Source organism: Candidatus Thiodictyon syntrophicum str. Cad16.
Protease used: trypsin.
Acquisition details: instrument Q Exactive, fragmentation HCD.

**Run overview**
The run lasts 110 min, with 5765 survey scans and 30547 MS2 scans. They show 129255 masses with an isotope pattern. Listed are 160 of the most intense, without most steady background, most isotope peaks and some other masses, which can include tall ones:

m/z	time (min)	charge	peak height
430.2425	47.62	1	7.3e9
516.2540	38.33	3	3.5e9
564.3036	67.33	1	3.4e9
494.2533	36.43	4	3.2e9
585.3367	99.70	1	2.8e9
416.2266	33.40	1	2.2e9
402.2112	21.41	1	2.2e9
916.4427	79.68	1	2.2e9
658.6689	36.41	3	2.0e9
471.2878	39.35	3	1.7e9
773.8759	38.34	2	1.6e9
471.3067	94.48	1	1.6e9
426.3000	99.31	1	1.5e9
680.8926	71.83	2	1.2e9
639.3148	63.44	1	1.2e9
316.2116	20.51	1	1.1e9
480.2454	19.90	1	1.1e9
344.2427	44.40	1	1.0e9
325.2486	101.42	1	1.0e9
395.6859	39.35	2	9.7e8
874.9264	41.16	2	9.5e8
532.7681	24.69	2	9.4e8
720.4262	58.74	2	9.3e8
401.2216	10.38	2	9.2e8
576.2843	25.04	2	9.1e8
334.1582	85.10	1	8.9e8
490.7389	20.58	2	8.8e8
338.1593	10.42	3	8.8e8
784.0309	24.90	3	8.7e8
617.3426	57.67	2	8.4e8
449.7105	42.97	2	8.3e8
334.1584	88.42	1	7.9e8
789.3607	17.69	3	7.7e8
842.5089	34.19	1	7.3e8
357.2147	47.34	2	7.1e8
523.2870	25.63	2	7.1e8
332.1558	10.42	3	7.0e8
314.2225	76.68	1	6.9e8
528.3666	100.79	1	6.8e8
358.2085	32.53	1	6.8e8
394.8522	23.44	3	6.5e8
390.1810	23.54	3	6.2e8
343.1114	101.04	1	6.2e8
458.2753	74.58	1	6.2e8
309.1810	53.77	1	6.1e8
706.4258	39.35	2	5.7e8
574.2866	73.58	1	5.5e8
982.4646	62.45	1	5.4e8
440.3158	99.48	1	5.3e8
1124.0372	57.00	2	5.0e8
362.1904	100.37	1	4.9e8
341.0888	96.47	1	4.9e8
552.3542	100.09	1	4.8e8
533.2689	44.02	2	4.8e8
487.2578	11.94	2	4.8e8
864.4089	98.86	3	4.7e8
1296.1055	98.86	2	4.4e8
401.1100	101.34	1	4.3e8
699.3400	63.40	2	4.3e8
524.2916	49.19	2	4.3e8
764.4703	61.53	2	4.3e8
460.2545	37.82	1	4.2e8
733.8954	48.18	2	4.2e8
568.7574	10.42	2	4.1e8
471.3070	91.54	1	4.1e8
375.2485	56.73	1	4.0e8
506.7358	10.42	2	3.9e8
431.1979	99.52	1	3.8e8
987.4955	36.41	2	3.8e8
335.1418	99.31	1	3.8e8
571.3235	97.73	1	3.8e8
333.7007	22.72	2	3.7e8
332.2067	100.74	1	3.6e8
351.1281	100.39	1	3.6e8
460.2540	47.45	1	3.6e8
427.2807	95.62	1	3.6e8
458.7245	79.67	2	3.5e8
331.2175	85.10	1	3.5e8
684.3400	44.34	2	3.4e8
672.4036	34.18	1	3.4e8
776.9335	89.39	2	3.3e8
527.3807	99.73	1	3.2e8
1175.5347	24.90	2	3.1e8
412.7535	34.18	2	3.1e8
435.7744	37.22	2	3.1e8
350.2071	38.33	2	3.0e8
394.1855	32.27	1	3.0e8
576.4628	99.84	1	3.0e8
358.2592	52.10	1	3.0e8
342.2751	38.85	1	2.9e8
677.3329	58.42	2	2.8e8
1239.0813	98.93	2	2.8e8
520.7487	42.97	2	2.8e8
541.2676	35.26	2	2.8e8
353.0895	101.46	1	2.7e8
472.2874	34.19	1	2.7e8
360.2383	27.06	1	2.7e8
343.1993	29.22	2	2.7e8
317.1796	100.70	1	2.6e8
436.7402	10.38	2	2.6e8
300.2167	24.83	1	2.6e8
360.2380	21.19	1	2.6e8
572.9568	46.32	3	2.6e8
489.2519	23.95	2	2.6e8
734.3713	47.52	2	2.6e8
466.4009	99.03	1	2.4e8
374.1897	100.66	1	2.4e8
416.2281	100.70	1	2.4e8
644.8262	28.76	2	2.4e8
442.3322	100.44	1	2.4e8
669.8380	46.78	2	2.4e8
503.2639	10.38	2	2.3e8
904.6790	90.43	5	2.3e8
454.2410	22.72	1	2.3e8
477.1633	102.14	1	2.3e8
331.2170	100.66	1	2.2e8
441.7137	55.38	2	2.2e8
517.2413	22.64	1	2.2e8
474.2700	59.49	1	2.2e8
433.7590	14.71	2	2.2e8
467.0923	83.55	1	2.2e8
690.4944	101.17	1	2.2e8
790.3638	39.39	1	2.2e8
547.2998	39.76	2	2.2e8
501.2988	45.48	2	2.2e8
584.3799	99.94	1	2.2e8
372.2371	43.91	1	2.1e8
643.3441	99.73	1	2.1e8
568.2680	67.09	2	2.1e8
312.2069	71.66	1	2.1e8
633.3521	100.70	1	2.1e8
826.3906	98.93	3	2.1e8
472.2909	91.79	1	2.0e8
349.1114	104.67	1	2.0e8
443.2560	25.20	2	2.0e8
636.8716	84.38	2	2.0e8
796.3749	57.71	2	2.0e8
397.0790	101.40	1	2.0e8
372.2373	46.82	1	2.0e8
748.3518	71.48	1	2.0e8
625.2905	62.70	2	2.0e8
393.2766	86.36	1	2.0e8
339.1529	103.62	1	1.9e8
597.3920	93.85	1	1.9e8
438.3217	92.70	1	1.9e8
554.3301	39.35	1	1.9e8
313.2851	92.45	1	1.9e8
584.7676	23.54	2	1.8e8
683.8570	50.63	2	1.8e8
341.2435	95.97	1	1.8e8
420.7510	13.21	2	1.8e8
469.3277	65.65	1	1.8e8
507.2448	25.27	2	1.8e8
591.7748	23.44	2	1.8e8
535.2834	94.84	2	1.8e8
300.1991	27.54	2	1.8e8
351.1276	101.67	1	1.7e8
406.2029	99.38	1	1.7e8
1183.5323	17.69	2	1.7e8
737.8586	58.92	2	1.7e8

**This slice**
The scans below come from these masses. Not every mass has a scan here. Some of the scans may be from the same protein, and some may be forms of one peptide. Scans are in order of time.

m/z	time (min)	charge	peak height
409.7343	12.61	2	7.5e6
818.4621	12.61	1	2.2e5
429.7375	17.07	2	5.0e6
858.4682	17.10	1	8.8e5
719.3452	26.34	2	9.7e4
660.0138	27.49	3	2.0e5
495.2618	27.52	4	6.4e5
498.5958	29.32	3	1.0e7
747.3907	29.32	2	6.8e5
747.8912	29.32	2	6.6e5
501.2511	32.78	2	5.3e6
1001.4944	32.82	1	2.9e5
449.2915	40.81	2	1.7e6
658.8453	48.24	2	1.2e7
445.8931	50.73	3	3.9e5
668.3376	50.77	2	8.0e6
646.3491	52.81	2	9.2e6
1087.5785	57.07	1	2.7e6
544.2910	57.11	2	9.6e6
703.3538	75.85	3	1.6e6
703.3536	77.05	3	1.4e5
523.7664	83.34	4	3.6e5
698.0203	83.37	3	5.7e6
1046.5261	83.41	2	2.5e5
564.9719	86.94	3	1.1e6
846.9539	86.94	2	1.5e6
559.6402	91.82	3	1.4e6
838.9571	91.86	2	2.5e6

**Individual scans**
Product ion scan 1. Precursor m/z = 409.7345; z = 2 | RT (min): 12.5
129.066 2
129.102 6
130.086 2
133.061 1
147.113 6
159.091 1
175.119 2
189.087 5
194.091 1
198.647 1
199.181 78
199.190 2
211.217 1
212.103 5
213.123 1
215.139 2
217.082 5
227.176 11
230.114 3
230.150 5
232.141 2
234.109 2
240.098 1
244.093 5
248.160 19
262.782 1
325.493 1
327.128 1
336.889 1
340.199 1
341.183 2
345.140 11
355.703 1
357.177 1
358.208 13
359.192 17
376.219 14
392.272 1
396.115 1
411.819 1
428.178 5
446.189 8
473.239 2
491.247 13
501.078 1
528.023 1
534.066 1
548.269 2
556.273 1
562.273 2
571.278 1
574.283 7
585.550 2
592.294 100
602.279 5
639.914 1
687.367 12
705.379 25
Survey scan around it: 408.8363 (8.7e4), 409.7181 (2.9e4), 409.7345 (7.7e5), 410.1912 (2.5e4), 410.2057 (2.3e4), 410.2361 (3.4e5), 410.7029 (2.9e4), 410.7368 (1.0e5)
Match: IITDQTK
Assignment confidence: very high, 99%
Ions assigned:
m/z 129.102: y1-H2O
m/z 130.086: y1-NH3
m/z 147.113: y1
m/z 189.087: int TD-CO
m/z 199.181: a2
m/z 212.103: int QT-H2O
m/z 215.139: int IT
m/z 217.082: int TD
m/z 227.176: b2
m/z 230.114: int QT
m/z 230.150: y2-H2O
m/z 244.093: int DQ
m/z 248.160: y2
m/z 327.128: int TDQ-H2O
m/z 345.140: int TDQ
m/z 358.208: y3-H2O
m/z 359.192: y3-NH3
m/z 376.219: y3
m/z 446.189: int TDQT
m/z 473.239: y4-H2O
m/z 491.247: y4
m/z 574.283: y5-H2O
m/z 592.294: y5
m/z 687.367: y6-H2O
m/z 705.379: y6

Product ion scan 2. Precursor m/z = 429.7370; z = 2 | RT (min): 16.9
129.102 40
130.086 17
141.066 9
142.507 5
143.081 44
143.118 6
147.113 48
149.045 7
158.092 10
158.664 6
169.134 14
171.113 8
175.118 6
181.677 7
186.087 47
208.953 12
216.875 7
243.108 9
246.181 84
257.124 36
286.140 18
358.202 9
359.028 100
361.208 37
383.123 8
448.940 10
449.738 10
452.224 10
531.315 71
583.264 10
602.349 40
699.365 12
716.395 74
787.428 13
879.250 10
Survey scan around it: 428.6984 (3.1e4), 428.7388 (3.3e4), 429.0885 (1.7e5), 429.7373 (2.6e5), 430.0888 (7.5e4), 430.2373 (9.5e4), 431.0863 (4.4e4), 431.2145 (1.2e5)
Match: AANAGLDVK
Assignment confidence: very high, 99%
Ions assigned:
m/z 129.102: y1-H2O
m/z 130.086: y1-NH3
m/z 143.081: b2
m/z 143.118: int GL-CO
m/z 147.113: y1
m/z 158.092: int AN-CO
m/z 171.113: int GL
m/z 186.087: int AN
m/z 243.108: int NAG
m/z 246.181: y2
m/z 257.124: b3
m/z 286.140: int GLD
m/z 361.208: y3
m/z 531.315: y5
m/z 602.349: y6
m/z 699.365: y7-NH3
m/z 716.395: y7
m/z 787.428: y8

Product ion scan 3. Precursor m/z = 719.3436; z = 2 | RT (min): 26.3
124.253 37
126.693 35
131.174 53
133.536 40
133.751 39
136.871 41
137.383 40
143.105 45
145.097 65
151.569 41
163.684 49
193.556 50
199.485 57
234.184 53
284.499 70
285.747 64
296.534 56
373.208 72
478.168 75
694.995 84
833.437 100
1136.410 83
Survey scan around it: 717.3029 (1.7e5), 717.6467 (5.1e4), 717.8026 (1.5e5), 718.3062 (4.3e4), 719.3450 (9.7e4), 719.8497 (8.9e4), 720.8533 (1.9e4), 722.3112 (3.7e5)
Match: none found

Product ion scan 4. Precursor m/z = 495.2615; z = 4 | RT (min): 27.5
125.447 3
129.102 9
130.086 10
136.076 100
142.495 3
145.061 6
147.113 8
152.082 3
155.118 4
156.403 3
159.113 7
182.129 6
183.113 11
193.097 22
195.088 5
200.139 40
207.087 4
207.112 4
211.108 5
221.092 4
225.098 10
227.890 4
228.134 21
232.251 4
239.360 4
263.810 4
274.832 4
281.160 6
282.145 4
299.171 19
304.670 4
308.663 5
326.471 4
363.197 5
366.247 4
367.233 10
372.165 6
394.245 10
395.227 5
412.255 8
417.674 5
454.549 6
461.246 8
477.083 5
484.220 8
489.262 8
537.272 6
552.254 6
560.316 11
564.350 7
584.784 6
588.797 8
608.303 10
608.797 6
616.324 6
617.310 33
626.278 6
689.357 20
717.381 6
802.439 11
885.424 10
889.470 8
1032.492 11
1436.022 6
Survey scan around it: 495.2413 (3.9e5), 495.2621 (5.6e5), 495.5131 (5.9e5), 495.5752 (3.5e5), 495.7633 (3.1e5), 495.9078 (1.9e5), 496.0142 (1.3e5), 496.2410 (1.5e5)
Match: QVAIIGYGSQGHAHANNLK
Assignment confidence: high, 90%
Ions assigned:
m/z 129.102: y1-H2O
m/z 130.086: y1-NH3
m/z 136.076: imm(Y)
m/z 145.061: int GS
m/z 147.113: y1
m/z 193.097: int GY-CO
m/z 195.088: int GH
m/z 200.139: a2
m/z 211.108: b2-NH3
m/z 221.092: int GY
m/z 228.134: b2
m/z 281.160: b3-H2O
m/z 282.145: b3-NH3
m/z 299.171: b3
m/z 394.245: b4-H2O
m/z 395.227: b4-NH3
m/z 412.255: b4
m/z 564.350: b6-H2O
m/z 588.797: y11++
m/z 608.303: y12-H2O++
m/z 608.797: y12-NH3++
m/z 617.310: y12++
m/z 802.439: b8
m/z 889.470: b9

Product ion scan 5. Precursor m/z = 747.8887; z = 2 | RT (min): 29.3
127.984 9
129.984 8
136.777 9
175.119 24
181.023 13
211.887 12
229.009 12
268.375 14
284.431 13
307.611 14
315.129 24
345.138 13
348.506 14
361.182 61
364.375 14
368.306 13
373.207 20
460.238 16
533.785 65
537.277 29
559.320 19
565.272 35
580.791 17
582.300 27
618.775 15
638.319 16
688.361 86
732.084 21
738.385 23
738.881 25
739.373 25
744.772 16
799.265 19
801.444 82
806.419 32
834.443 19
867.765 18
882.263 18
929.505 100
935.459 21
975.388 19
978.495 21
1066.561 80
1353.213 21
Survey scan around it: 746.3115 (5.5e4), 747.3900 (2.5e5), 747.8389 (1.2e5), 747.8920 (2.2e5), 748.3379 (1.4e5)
Match: LGQEHQIEVVGER via the M+1 peak
Assignment confidence: very high, 99%
Ions assigned:
m/z 175.119: y1
m/z 315.129: int GQE
m/z 361.182: y3
m/z 533.785: y9++
m/z 537.277: a5
m/z 559.320: y5
m/z 565.272: b5
m/z 688.361: y6
m/z 738.385: precursor-H2O++
m/z 738.881: precursor-NH3++
m/z 801.444: y7
m/z 806.419: b7
m/z 929.505: y8
m/z 935.459: b8
m/z 1066.561: y9

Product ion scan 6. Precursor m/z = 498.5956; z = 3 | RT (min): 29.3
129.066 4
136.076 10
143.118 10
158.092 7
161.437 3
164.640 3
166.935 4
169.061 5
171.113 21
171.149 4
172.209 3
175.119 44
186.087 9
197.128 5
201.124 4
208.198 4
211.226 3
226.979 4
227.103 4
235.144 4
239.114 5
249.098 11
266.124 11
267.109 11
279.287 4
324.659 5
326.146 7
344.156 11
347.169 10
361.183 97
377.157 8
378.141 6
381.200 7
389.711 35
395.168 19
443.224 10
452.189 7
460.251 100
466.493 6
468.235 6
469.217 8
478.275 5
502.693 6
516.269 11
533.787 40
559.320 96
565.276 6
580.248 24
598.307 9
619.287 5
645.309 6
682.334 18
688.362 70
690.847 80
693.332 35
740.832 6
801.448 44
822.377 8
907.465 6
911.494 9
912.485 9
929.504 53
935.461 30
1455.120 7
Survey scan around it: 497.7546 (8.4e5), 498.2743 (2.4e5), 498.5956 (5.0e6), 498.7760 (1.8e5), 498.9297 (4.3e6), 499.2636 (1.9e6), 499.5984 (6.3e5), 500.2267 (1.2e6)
Match: LGQEHQIEVVGER
Assignment confidence: very high, 99%
Ions assigned:
m/z 143.118: a2
m/z 158.092: y1-NH3
m/z 171.113: b2
m/z 175.119: y1
m/z 186.087: int GQ
m/z 239.114: int EH-CO
m/z 249.098: int EH-H2O
m/z 266.124: int HQ
m/z 267.109: int EH
m/z 344.156: y3-NH3
m/z 347.169: b6++
m/z 361.183: y3
m/z 377.157: int QEH-H2O
m/z 395.168: int QEH
m/z 443.224: y4-NH3
m/z 452.189: int GQEH
m/z 460.251: y4
m/z 468.235: b8++
m/z 533.787: y9++
m/z 559.320: y5
m/z 565.276: b5
m/z 598.307: y10++
m/z 682.334: y12-NH3++
m/z 688.362: y6
m/z 690.847: y12++
m/z 693.332: b6
m/z 801.448: y7
m/z 907.465: a8
m/z 911.494: y8-H2O
m/z 912.485: y8-NH3
m/z 929.504: y8
m/z 935.461: b8

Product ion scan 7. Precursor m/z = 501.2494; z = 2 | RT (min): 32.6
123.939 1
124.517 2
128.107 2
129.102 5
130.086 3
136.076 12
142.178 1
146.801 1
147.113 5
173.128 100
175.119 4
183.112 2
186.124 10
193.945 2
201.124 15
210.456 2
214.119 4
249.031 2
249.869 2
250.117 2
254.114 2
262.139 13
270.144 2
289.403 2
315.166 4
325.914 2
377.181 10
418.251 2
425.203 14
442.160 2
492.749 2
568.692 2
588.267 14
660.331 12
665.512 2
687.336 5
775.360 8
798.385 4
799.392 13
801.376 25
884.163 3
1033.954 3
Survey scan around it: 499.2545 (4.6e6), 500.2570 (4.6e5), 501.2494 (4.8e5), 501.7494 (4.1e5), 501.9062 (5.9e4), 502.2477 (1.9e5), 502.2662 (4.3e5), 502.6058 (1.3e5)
Match: SINVYYDK
Assignment confidence: very high, 99%
Ions assigned:
m/z 129.102: y1-H2O
m/z 130.086: y1-NH3
m/z 136.076: imm(Y)
m/z 147.113: y1
m/z 173.128: a2
m/z 183.112: b2-H2O
m/z 186.124: int NV-CO
m/z 201.124: b2
m/z 214.119: int NV
m/z 262.139: y2
m/z 315.166: b3
m/z 377.181: int NVY
m/z 425.203: y3
m/z 442.160: int YYD
m/z 588.267: y4
m/z 687.336: y5
m/z 801.376: y6

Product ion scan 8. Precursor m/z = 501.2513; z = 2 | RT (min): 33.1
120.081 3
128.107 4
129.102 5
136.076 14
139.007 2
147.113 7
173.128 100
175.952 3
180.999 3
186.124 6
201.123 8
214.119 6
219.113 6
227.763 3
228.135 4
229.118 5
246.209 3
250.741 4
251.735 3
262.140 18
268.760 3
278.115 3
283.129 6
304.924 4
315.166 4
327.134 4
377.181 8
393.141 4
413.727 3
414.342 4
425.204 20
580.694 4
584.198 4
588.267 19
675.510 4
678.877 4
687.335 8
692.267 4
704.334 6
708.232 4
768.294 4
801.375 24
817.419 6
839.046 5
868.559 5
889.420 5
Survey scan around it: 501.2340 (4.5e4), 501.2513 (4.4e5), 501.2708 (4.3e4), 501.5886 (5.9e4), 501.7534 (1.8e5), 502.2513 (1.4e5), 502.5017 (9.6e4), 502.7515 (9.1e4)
The same precursor as scan 7. Recurring here: that scan's b2, b3, y1, y2, y3, y4, y5 and y6.
Match: SINVYYDK
Assignment confidence: very high, 99%
Ions assigned:
m/z 129.102: y1-H2O
m/z 136.076: imm(Y)
m/z 147.113: y1
m/z 173.128: a2
m/z 186.124: int NV-CO
m/z 201.123: b2
m/z 214.119: int NV
m/z 228.135: int IN
m/z 262.140: y2
m/z 315.166: b3
m/z 327.134: int YY
m/z 377.181: int NVY
m/z 425.204: y3
m/z 588.267: y4
m/z 687.335: y5
m/z 801.375: y6

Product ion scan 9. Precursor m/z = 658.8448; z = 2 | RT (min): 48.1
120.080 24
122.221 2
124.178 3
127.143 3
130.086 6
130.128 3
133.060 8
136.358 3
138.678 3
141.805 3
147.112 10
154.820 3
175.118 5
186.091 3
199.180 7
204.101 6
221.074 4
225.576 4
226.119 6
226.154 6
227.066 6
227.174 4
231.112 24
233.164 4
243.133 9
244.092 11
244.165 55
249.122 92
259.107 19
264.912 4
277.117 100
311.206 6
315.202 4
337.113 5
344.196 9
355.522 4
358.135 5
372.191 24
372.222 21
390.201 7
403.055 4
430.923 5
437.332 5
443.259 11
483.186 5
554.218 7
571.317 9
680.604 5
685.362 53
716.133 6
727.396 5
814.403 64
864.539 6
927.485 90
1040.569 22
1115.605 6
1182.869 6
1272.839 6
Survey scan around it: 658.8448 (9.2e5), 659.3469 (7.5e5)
Match: EFILENQAGAPK
Assignment confidence: very high, 99%
Ions assigned:
m/z 120.080: imm(F)
m/z 130.086: y1-NH3
m/z 147.112: y1
m/z 199.180: int IL-CO
m/z 226.119: int GAP
m/z 226.154: y2-H2O
m/z 227.174: int IL
m/z 243.133: int LE
m/z 244.092: int EN
m/z 244.165: y2
m/z 249.122: a2
m/z 259.107: b2-H2O
m/z 277.117: b2
m/z 315.202: y3
m/z 372.191: b3-H2O
m/z 372.222: y4
m/z 390.201: b3
m/z 443.259: y5
m/z 571.317: y6
m/z 685.362: y7
m/z 814.403: y8
m/z 927.485: y9
m/z 1040.569: y10

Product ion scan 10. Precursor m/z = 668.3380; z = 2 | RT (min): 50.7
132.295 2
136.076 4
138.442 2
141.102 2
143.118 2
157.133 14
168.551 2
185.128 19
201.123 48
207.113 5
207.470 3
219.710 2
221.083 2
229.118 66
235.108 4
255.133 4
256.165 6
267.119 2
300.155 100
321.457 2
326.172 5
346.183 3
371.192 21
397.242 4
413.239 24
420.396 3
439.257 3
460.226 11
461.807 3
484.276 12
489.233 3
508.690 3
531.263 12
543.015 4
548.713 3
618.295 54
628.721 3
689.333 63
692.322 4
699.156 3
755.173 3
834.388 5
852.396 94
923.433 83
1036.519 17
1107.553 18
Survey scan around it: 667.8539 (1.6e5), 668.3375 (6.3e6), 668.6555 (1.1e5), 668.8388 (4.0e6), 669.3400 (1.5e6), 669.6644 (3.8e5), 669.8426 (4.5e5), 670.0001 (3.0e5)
Match: DIALAYASANGGGR
Assignment confidence: very high, 99%
Ions assigned:
m/z 136.076: imm(Y)
m/z 157.133: int IA-CO
m/z 185.128: int IA
m/z 201.123: a2
m/z 207.113: int AY-CO
m/z 229.118: b2
m/z 235.108: int AY
m/z 256.165: int ALA
m/z 300.155: b3
m/z 346.183: y4
m/z 413.239: b4
m/z 460.226: y5
m/z 484.276: b5
m/z 531.263: y6
m/z 618.295: y7
m/z 689.333: y8
m/z 834.388: y9-H2O
m/z 852.396: y9
m/z 923.433: y10
m/z 1036.519: y11
m/z 1107.553: y12

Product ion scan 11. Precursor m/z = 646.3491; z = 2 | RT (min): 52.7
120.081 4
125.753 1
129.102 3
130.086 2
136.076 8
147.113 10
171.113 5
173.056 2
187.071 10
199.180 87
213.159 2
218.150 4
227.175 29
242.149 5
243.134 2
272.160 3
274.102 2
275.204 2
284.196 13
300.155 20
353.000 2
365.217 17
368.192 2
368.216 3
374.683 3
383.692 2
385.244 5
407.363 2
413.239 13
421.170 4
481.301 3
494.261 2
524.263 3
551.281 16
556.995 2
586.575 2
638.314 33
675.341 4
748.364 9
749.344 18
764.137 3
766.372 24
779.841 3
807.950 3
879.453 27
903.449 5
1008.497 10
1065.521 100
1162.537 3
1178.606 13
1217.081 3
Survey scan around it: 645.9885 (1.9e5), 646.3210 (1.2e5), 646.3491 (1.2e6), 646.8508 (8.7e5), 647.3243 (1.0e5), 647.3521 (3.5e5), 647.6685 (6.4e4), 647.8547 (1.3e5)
Match: ILGEIQSGEFAK
Assignment confidence: very high, 99%
Ions assigned:
m/z 120.081: imm(F)
m/z 129.102: y1-H2O
m/z 130.086: y1-NH3
m/z 147.113: y1
m/z 171.113: int LG
m/z 187.071: int GE
m/z 199.180: a2
m/z 218.150: y2
m/z 227.175: b2
m/z 242.149: int IQ
m/z 243.134: int EI
m/z 274.102: int SGE
m/z 284.196: b3
m/z 300.155: int LGE
m/z 365.217: y3
m/z 374.683: y7-H2O++
m/z 383.692: y7++
m/z 385.244: a4
m/z 413.239: b4
m/z 421.170: int SGEF
m/z 494.261: y4
m/z 524.263: y10-H2O++
m/z 551.281: y5
m/z 638.314: y6
m/z 748.364: y7-H2O
m/z 749.344: y7-NH3
m/z 766.372: y7
m/z 879.453: y8
m/z 1008.497: y9
m/z 1065.521: y10
m/z 1178.606: y11

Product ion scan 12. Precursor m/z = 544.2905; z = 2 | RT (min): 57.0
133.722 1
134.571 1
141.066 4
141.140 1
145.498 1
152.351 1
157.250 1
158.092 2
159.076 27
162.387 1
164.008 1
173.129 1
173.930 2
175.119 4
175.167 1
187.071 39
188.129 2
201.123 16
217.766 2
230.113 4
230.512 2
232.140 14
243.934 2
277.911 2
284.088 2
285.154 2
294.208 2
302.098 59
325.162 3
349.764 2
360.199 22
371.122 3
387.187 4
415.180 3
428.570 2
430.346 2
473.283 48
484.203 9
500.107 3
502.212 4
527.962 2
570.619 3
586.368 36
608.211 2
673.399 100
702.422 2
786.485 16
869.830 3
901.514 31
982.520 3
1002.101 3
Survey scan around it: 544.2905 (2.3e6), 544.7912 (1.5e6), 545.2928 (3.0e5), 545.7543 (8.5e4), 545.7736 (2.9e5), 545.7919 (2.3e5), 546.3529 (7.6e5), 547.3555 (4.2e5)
Match: DADLSLIQGR
Assignment confidence: very high, 99%
Ions assigned:
m/z 158.092: y1-NH3
m/z 159.076: a2
m/z 173.129: int LS-CO
m/z 175.119: y1
m/z 187.071: b2
m/z 201.123: int LS
m/z 232.140: y2
m/z 284.088: b3-H2O
m/z 302.098: b3
m/z 360.199: y3
m/z 387.187: a4
m/z 415.180: b4
m/z 473.283: y4
m/z 484.203: b5-H2O
m/z 502.212: b5
m/z 586.368: y5
m/z 673.399: y6
m/z 786.485: y7
m/z 901.514: y8

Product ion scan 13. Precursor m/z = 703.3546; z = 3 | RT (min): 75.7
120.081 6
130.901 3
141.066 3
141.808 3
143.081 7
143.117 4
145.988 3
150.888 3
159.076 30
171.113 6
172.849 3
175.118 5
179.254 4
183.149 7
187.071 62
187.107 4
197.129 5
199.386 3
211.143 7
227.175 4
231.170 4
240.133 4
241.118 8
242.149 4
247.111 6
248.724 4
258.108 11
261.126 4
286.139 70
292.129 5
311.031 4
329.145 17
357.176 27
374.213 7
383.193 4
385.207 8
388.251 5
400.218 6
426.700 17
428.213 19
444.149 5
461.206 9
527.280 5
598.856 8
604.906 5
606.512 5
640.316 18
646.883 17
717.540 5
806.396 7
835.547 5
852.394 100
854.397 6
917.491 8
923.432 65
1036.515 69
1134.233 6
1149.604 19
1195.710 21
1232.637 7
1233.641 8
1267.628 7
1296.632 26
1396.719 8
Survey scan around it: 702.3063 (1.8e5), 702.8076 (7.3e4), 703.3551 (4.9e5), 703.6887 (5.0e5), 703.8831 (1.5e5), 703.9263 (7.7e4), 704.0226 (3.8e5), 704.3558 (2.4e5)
Match: DAVAAADVVM[Oxidation]ILAPDEHQAR
Assignment confidence: very high, 99%
Ions assigned:
m/z 143.081: int AA
m/z 143.117: int AV-CO
m/z 159.076: a2
m/z 171.113: int AV
m/z 175.118: y1
m/z 187.071: b2
m/z 227.175: int IL
m/z 242.149: int AVA
m/z 247.111: int VM[Oxidation]
m/z 258.108: int AAD
m/z 261.126: int M[Oxidation]I
m/z 286.139: b3
m/z 329.145: int AAAD
m/z 357.176: b4
m/z 374.213: y3
m/z 385.207: int ADVV
m/z 400.218: a5
m/z 426.700: y7++
m/z 428.213: b5
m/z 461.206: int DVVM[Oxidation]
m/z 640.316: y5
m/z 852.394: y7
m/z 923.432: y8
m/z 1036.515: y9
m/z 1149.604: y10
m/z 1232.637: y11-CH4SO
m/z 1233.641: y11-CH4SO isotope
m/z 1296.632: y11

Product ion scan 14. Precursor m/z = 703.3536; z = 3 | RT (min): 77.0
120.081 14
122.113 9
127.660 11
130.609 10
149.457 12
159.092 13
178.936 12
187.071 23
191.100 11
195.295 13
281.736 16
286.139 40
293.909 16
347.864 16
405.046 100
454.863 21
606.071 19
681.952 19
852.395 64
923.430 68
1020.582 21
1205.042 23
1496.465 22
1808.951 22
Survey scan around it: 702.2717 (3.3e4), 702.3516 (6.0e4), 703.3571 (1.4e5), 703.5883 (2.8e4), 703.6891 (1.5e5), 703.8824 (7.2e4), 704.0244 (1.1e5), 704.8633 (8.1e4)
The same precursor as scan 13. Shared peaks include that scan's b2, b3, y7 and y8.
Match: DAVAAADVVM[Oxidation]ILAPDEHQAR
Assignment confidence: low, 60%
Also possible: something else (low, 40%)
Ions assigned:
m/z 187.071: b2
m/z 286.139: b3
m/z 852.395: y7
m/z 923.430: y8

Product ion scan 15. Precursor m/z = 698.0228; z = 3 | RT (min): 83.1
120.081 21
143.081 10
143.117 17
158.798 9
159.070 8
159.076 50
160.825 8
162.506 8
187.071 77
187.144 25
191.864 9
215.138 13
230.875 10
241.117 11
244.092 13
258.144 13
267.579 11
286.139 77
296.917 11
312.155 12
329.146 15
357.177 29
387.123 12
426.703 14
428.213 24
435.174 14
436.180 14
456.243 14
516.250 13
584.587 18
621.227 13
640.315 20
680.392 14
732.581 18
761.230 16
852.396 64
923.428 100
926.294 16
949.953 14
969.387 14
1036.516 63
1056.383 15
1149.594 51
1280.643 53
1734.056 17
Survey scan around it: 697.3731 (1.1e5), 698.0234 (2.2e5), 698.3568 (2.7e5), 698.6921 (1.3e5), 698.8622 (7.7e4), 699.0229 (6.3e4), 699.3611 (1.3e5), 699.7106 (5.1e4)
Relative to scan 13, the neutral mass is about 16.00 Da lighter. Recurring here: that scan's b4, b5, y5, y7, y7++, y8, y9 and y10. Moved by the same mass: scan 13's y11 to 1280.643.
Match: DAVAAADVVMILAPDEHQAR
Assignment confidence: very high, 99%
Ions assigned:
m/z 143.081: int AA
m/z 159.076: a2
m/z 187.071: b2
m/z 258.144: a3
m/z 286.139: b3
m/z 329.146: int AAAD
m/z 357.177: b4
m/z 426.703: y7++
m/z 428.213: b5
m/z 640.315: y5
m/z 852.396: y7
m/z 923.428: y8
m/z 1036.516: y9
m/z 1149.594: y10
m/z 1280.643: y11

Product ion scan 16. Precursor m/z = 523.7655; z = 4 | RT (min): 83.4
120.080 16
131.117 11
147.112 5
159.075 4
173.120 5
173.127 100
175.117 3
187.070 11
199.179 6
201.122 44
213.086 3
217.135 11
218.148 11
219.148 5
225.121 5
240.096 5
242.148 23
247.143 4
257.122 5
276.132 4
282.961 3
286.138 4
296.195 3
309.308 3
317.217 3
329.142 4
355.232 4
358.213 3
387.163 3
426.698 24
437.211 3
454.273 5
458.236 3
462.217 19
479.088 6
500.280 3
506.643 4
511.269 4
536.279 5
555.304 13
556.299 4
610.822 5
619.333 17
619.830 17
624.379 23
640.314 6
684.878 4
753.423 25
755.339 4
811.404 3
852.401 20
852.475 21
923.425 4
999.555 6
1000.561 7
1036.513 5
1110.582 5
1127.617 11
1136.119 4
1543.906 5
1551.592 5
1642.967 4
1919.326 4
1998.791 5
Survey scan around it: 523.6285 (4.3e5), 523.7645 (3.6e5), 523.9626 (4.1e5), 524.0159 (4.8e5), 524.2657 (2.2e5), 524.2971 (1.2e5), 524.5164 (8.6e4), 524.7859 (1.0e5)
The same neutral mass as scan 15, at another charge and at about the same time. Recurring here: scan 15's b2, b3, y5, y7, y7++, y8 and y9.
Match: DAVAAADVVMILAPDEHQAR
Assignment confidence: high, 90%
Ions assigned:
m/z 159.075: a2
m/z 175.117: y1
m/z 187.070: b2
m/z 286.138: b3
m/z 426.698: y7++
m/z 462.217: y8++
m/z 511.269: y4
m/z 640.314: y5
m/z 755.339: y6
m/z 852.401: y7
m/z 923.425: y8
m/z 1036.513: y9
Apparently also in the isolation window: SLLQQFVEGLHVAK, charge 3, m/z 523.63; its peaks: y1 147.112, b2 201.122, y2 218.148, y3 317.217, y4 454.273, y6 624.379, y7 753.423, y9 999.555, y10 1127.617

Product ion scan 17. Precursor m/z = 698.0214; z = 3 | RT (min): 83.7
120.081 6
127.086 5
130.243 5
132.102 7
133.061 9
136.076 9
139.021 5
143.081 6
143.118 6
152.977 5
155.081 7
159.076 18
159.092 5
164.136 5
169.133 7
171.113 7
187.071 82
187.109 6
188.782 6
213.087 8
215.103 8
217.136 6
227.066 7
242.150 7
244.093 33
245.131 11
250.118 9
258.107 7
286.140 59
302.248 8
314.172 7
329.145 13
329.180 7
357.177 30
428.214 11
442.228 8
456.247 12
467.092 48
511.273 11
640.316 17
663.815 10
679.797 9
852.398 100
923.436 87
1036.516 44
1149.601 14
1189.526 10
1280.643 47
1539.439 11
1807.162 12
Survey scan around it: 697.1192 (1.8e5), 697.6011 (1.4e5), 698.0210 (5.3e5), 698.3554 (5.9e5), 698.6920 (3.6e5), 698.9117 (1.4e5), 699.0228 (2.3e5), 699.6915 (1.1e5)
The same precursor as scan 15. Shared peaks include that scan's b4, b5, y5, y7, y8, y9, y10 and y11.
Match: DAVAAADVVMILAPDEHQAR
Assignment confidence: very high, 99%
Ions assigned:
m/z 143.081: int AA
m/z 143.118: int AV-CO
m/z 159.076: a2
m/z 171.113: int AV
m/z 187.071: b2
m/z 187.109: int DV-CO
m/z 213.087: int PD
m/z 215.103: int DV
m/z 217.136: int MI-CO
m/z 242.150: int AVA
m/z 245.131: int MI
m/z 258.107: int AAD
m/z 286.140: b3
m/z 314.172: int DVV
m/z 329.145: int AAAD
m/z 329.180: a4
m/z 357.177: b4
m/z 428.214: b5
m/z 511.273: y4
m/z 640.316: y5
m/z 852.398: y7
m/z 923.436: y8
m/z 1036.516: y9
m/z 1149.601: y10
m/z 1280.643: y11

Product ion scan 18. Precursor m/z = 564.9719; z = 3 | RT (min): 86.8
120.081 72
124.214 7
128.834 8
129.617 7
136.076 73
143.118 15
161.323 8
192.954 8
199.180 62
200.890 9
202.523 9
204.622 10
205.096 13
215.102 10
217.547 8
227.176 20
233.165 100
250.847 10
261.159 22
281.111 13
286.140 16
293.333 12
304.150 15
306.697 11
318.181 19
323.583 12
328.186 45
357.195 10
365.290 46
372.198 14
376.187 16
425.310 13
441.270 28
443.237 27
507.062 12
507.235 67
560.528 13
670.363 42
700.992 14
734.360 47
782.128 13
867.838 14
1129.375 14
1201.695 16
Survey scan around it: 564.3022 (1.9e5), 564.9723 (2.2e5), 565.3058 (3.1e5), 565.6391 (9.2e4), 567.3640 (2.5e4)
Match: LIVDLIYEGGIANM[Oxidation]R
Assignment confidence: high, 90%
Ions assigned:
m/z 136.076: imm(Y)
m/z 199.180: a2
m/z 227.176: b2
m/z 328.186: int IVD
m/z 372.198: y3-CH4SO
m/z 441.270: b4
m/z 443.237: y4-CH4SO
m/z 507.235: y4
m/z 670.363: y7-CH4SO
m/z 734.360: y7

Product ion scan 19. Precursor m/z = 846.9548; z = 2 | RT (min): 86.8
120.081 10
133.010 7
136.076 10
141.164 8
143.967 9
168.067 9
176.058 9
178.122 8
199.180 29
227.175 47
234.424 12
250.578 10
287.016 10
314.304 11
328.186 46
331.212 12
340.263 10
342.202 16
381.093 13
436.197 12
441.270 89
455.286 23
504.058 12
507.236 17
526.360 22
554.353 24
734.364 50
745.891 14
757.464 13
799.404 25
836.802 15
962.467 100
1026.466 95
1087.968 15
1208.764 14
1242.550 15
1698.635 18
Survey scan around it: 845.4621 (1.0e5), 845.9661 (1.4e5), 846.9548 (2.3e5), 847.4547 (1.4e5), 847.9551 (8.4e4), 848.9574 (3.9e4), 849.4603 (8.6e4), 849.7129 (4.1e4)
Same neutral mass as scan 18, at another charge and at about the same time. Recurring here: scan 18's b2, b4, y4 and y7.
Match: LIVDLIYEGGIANM[Oxidation]R
Assignment confidence: very high, 99%
Ions assigned:
m/z 136.076: imm(Y)
m/z 199.180: a2
m/z 227.175: b2
m/z 328.186: int IVD
m/z 342.202: int DLI
m/z 436.197: y3
m/z 441.270: b4
m/z 507.236: y4
m/z 526.360: a5
m/z 554.353: b5
m/z 734.364: y7
m/z 799.404: y8-CH4SO
m/z 962.467: y9-CH4SO
m/z 1026.466: y9

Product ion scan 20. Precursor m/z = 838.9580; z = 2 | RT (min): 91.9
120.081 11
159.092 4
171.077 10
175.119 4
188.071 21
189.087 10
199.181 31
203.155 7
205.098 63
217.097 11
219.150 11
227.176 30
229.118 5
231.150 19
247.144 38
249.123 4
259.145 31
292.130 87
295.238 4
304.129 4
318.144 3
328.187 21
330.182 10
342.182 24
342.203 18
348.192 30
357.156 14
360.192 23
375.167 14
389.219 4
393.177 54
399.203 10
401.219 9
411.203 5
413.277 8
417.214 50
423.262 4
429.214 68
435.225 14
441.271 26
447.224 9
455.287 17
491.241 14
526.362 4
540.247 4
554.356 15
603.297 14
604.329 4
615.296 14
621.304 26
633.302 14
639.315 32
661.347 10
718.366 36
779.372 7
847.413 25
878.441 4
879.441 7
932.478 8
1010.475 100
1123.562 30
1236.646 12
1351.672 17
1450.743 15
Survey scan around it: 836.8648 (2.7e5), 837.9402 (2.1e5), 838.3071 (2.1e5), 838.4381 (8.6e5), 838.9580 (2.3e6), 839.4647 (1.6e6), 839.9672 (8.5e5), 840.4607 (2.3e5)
Relative to scan 18, the neutral mass is about 15.99 Da lighter. Recurring here: scan 18's b2 and b4. Moved by the same mass: scan 18's y4 to 491.241, y7 to 718.366.
Match: LIVDLIYEGGIANMR
Assignment confidence: very high, 99%
Ions assigned:
m/z 175.119: y1
m/z 199.181: a2
m/z 227.176: b2
m/z 328.187: int IVD
m/z 342.203: int DLI
m/z 413.277: a4
m/z 423.262: b4-H2O
m/z 441.271: b4
m/z 491.241: y4
m/z 526.362: a5
m/z 554.356: b5
m/z 604.329: y5
m/z 661.347: y6
m/z 718.366: y7
m/z 847.413: y8
m/z 1010.475: y9
m/z 1123.562: y10
m/z 1236.646: y11
m/z 1351.672: y12
m/z 1450.743: y13

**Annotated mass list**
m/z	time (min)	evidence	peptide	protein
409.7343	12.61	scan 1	IITDQTK	ilvC
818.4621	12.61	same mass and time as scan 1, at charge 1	IITDQTK	ilvC
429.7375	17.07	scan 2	AANAGLDVK	ilvC
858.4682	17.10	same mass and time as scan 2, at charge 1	AANAGLDVK	ilvC
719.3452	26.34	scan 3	unlabelled	-
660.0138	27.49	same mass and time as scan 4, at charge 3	QVAIIGYGSQGHAHANNLK	ilvC
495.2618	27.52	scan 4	QVAIIGYGSQGHAHANNLK	ilvC
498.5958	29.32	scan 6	LGQEHQIEVVGER	ilvC
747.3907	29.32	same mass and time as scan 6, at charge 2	LGQEHQIEVVGER	ilvC
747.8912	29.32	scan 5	LGQEHQIEVVGER via the M+1 peak	ilvC
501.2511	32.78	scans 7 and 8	SINVYYDK	ilvC
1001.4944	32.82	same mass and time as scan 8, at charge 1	SINVYYDK	ilvC
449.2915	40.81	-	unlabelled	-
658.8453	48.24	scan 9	EFILENQAGAPK	ilvC
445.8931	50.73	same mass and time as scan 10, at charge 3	DIALAYASANGGGR	ilvC
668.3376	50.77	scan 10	DIALAYASANGGGR	ilvC
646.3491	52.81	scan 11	ILGEIQSGEFAK	ilvC
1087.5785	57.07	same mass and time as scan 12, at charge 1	DADLSLIQGR	ilvC
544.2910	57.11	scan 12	DADLSLIQGR	ilvC
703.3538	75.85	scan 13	DAVAAADVVM[Oxidation]ILAPDEHQAR	ilvC
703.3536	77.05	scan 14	DAVAAADVVM[Oxidation]ILAPDEHQAR (uncertain)	ilvC, if the peptide is right
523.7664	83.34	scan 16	DAVAAADVVMILAPDEHQAR	ilvC
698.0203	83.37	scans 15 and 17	DAVAAADVVMILAPDEHQAR	ilvC
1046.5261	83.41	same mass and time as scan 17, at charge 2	DAVAAADVVMILAPDEHQAR	ilvC
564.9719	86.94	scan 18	LIVDLIYEGGIANM[Oxidation]R	ilvC
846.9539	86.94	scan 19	LIVDLIYEGGIANM[Oxidation]R	ilvC
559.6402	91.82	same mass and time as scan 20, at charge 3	LIVDLIYEGGIANMR	ilvC
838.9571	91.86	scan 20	LIVDLIYEGGIANMR	ilvC

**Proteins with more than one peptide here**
- Scans 1, 2, 4, 5, 6, 7, 8, 9, 10, 11, 12, 13, 15, 16, 17, 18, 19 and 20: 11 peptides of Ketol-acid reductoisomerase (NADP(+)) (ilvC, A0A2K8UEJ0, Candidatus Thiodictyon). These scans cover residues 2-38, 58-66, 70-89, 164-177, 235-249, 267-273, 279-302 and 309-321 of its 340 residues. Scan 14 may belong here too.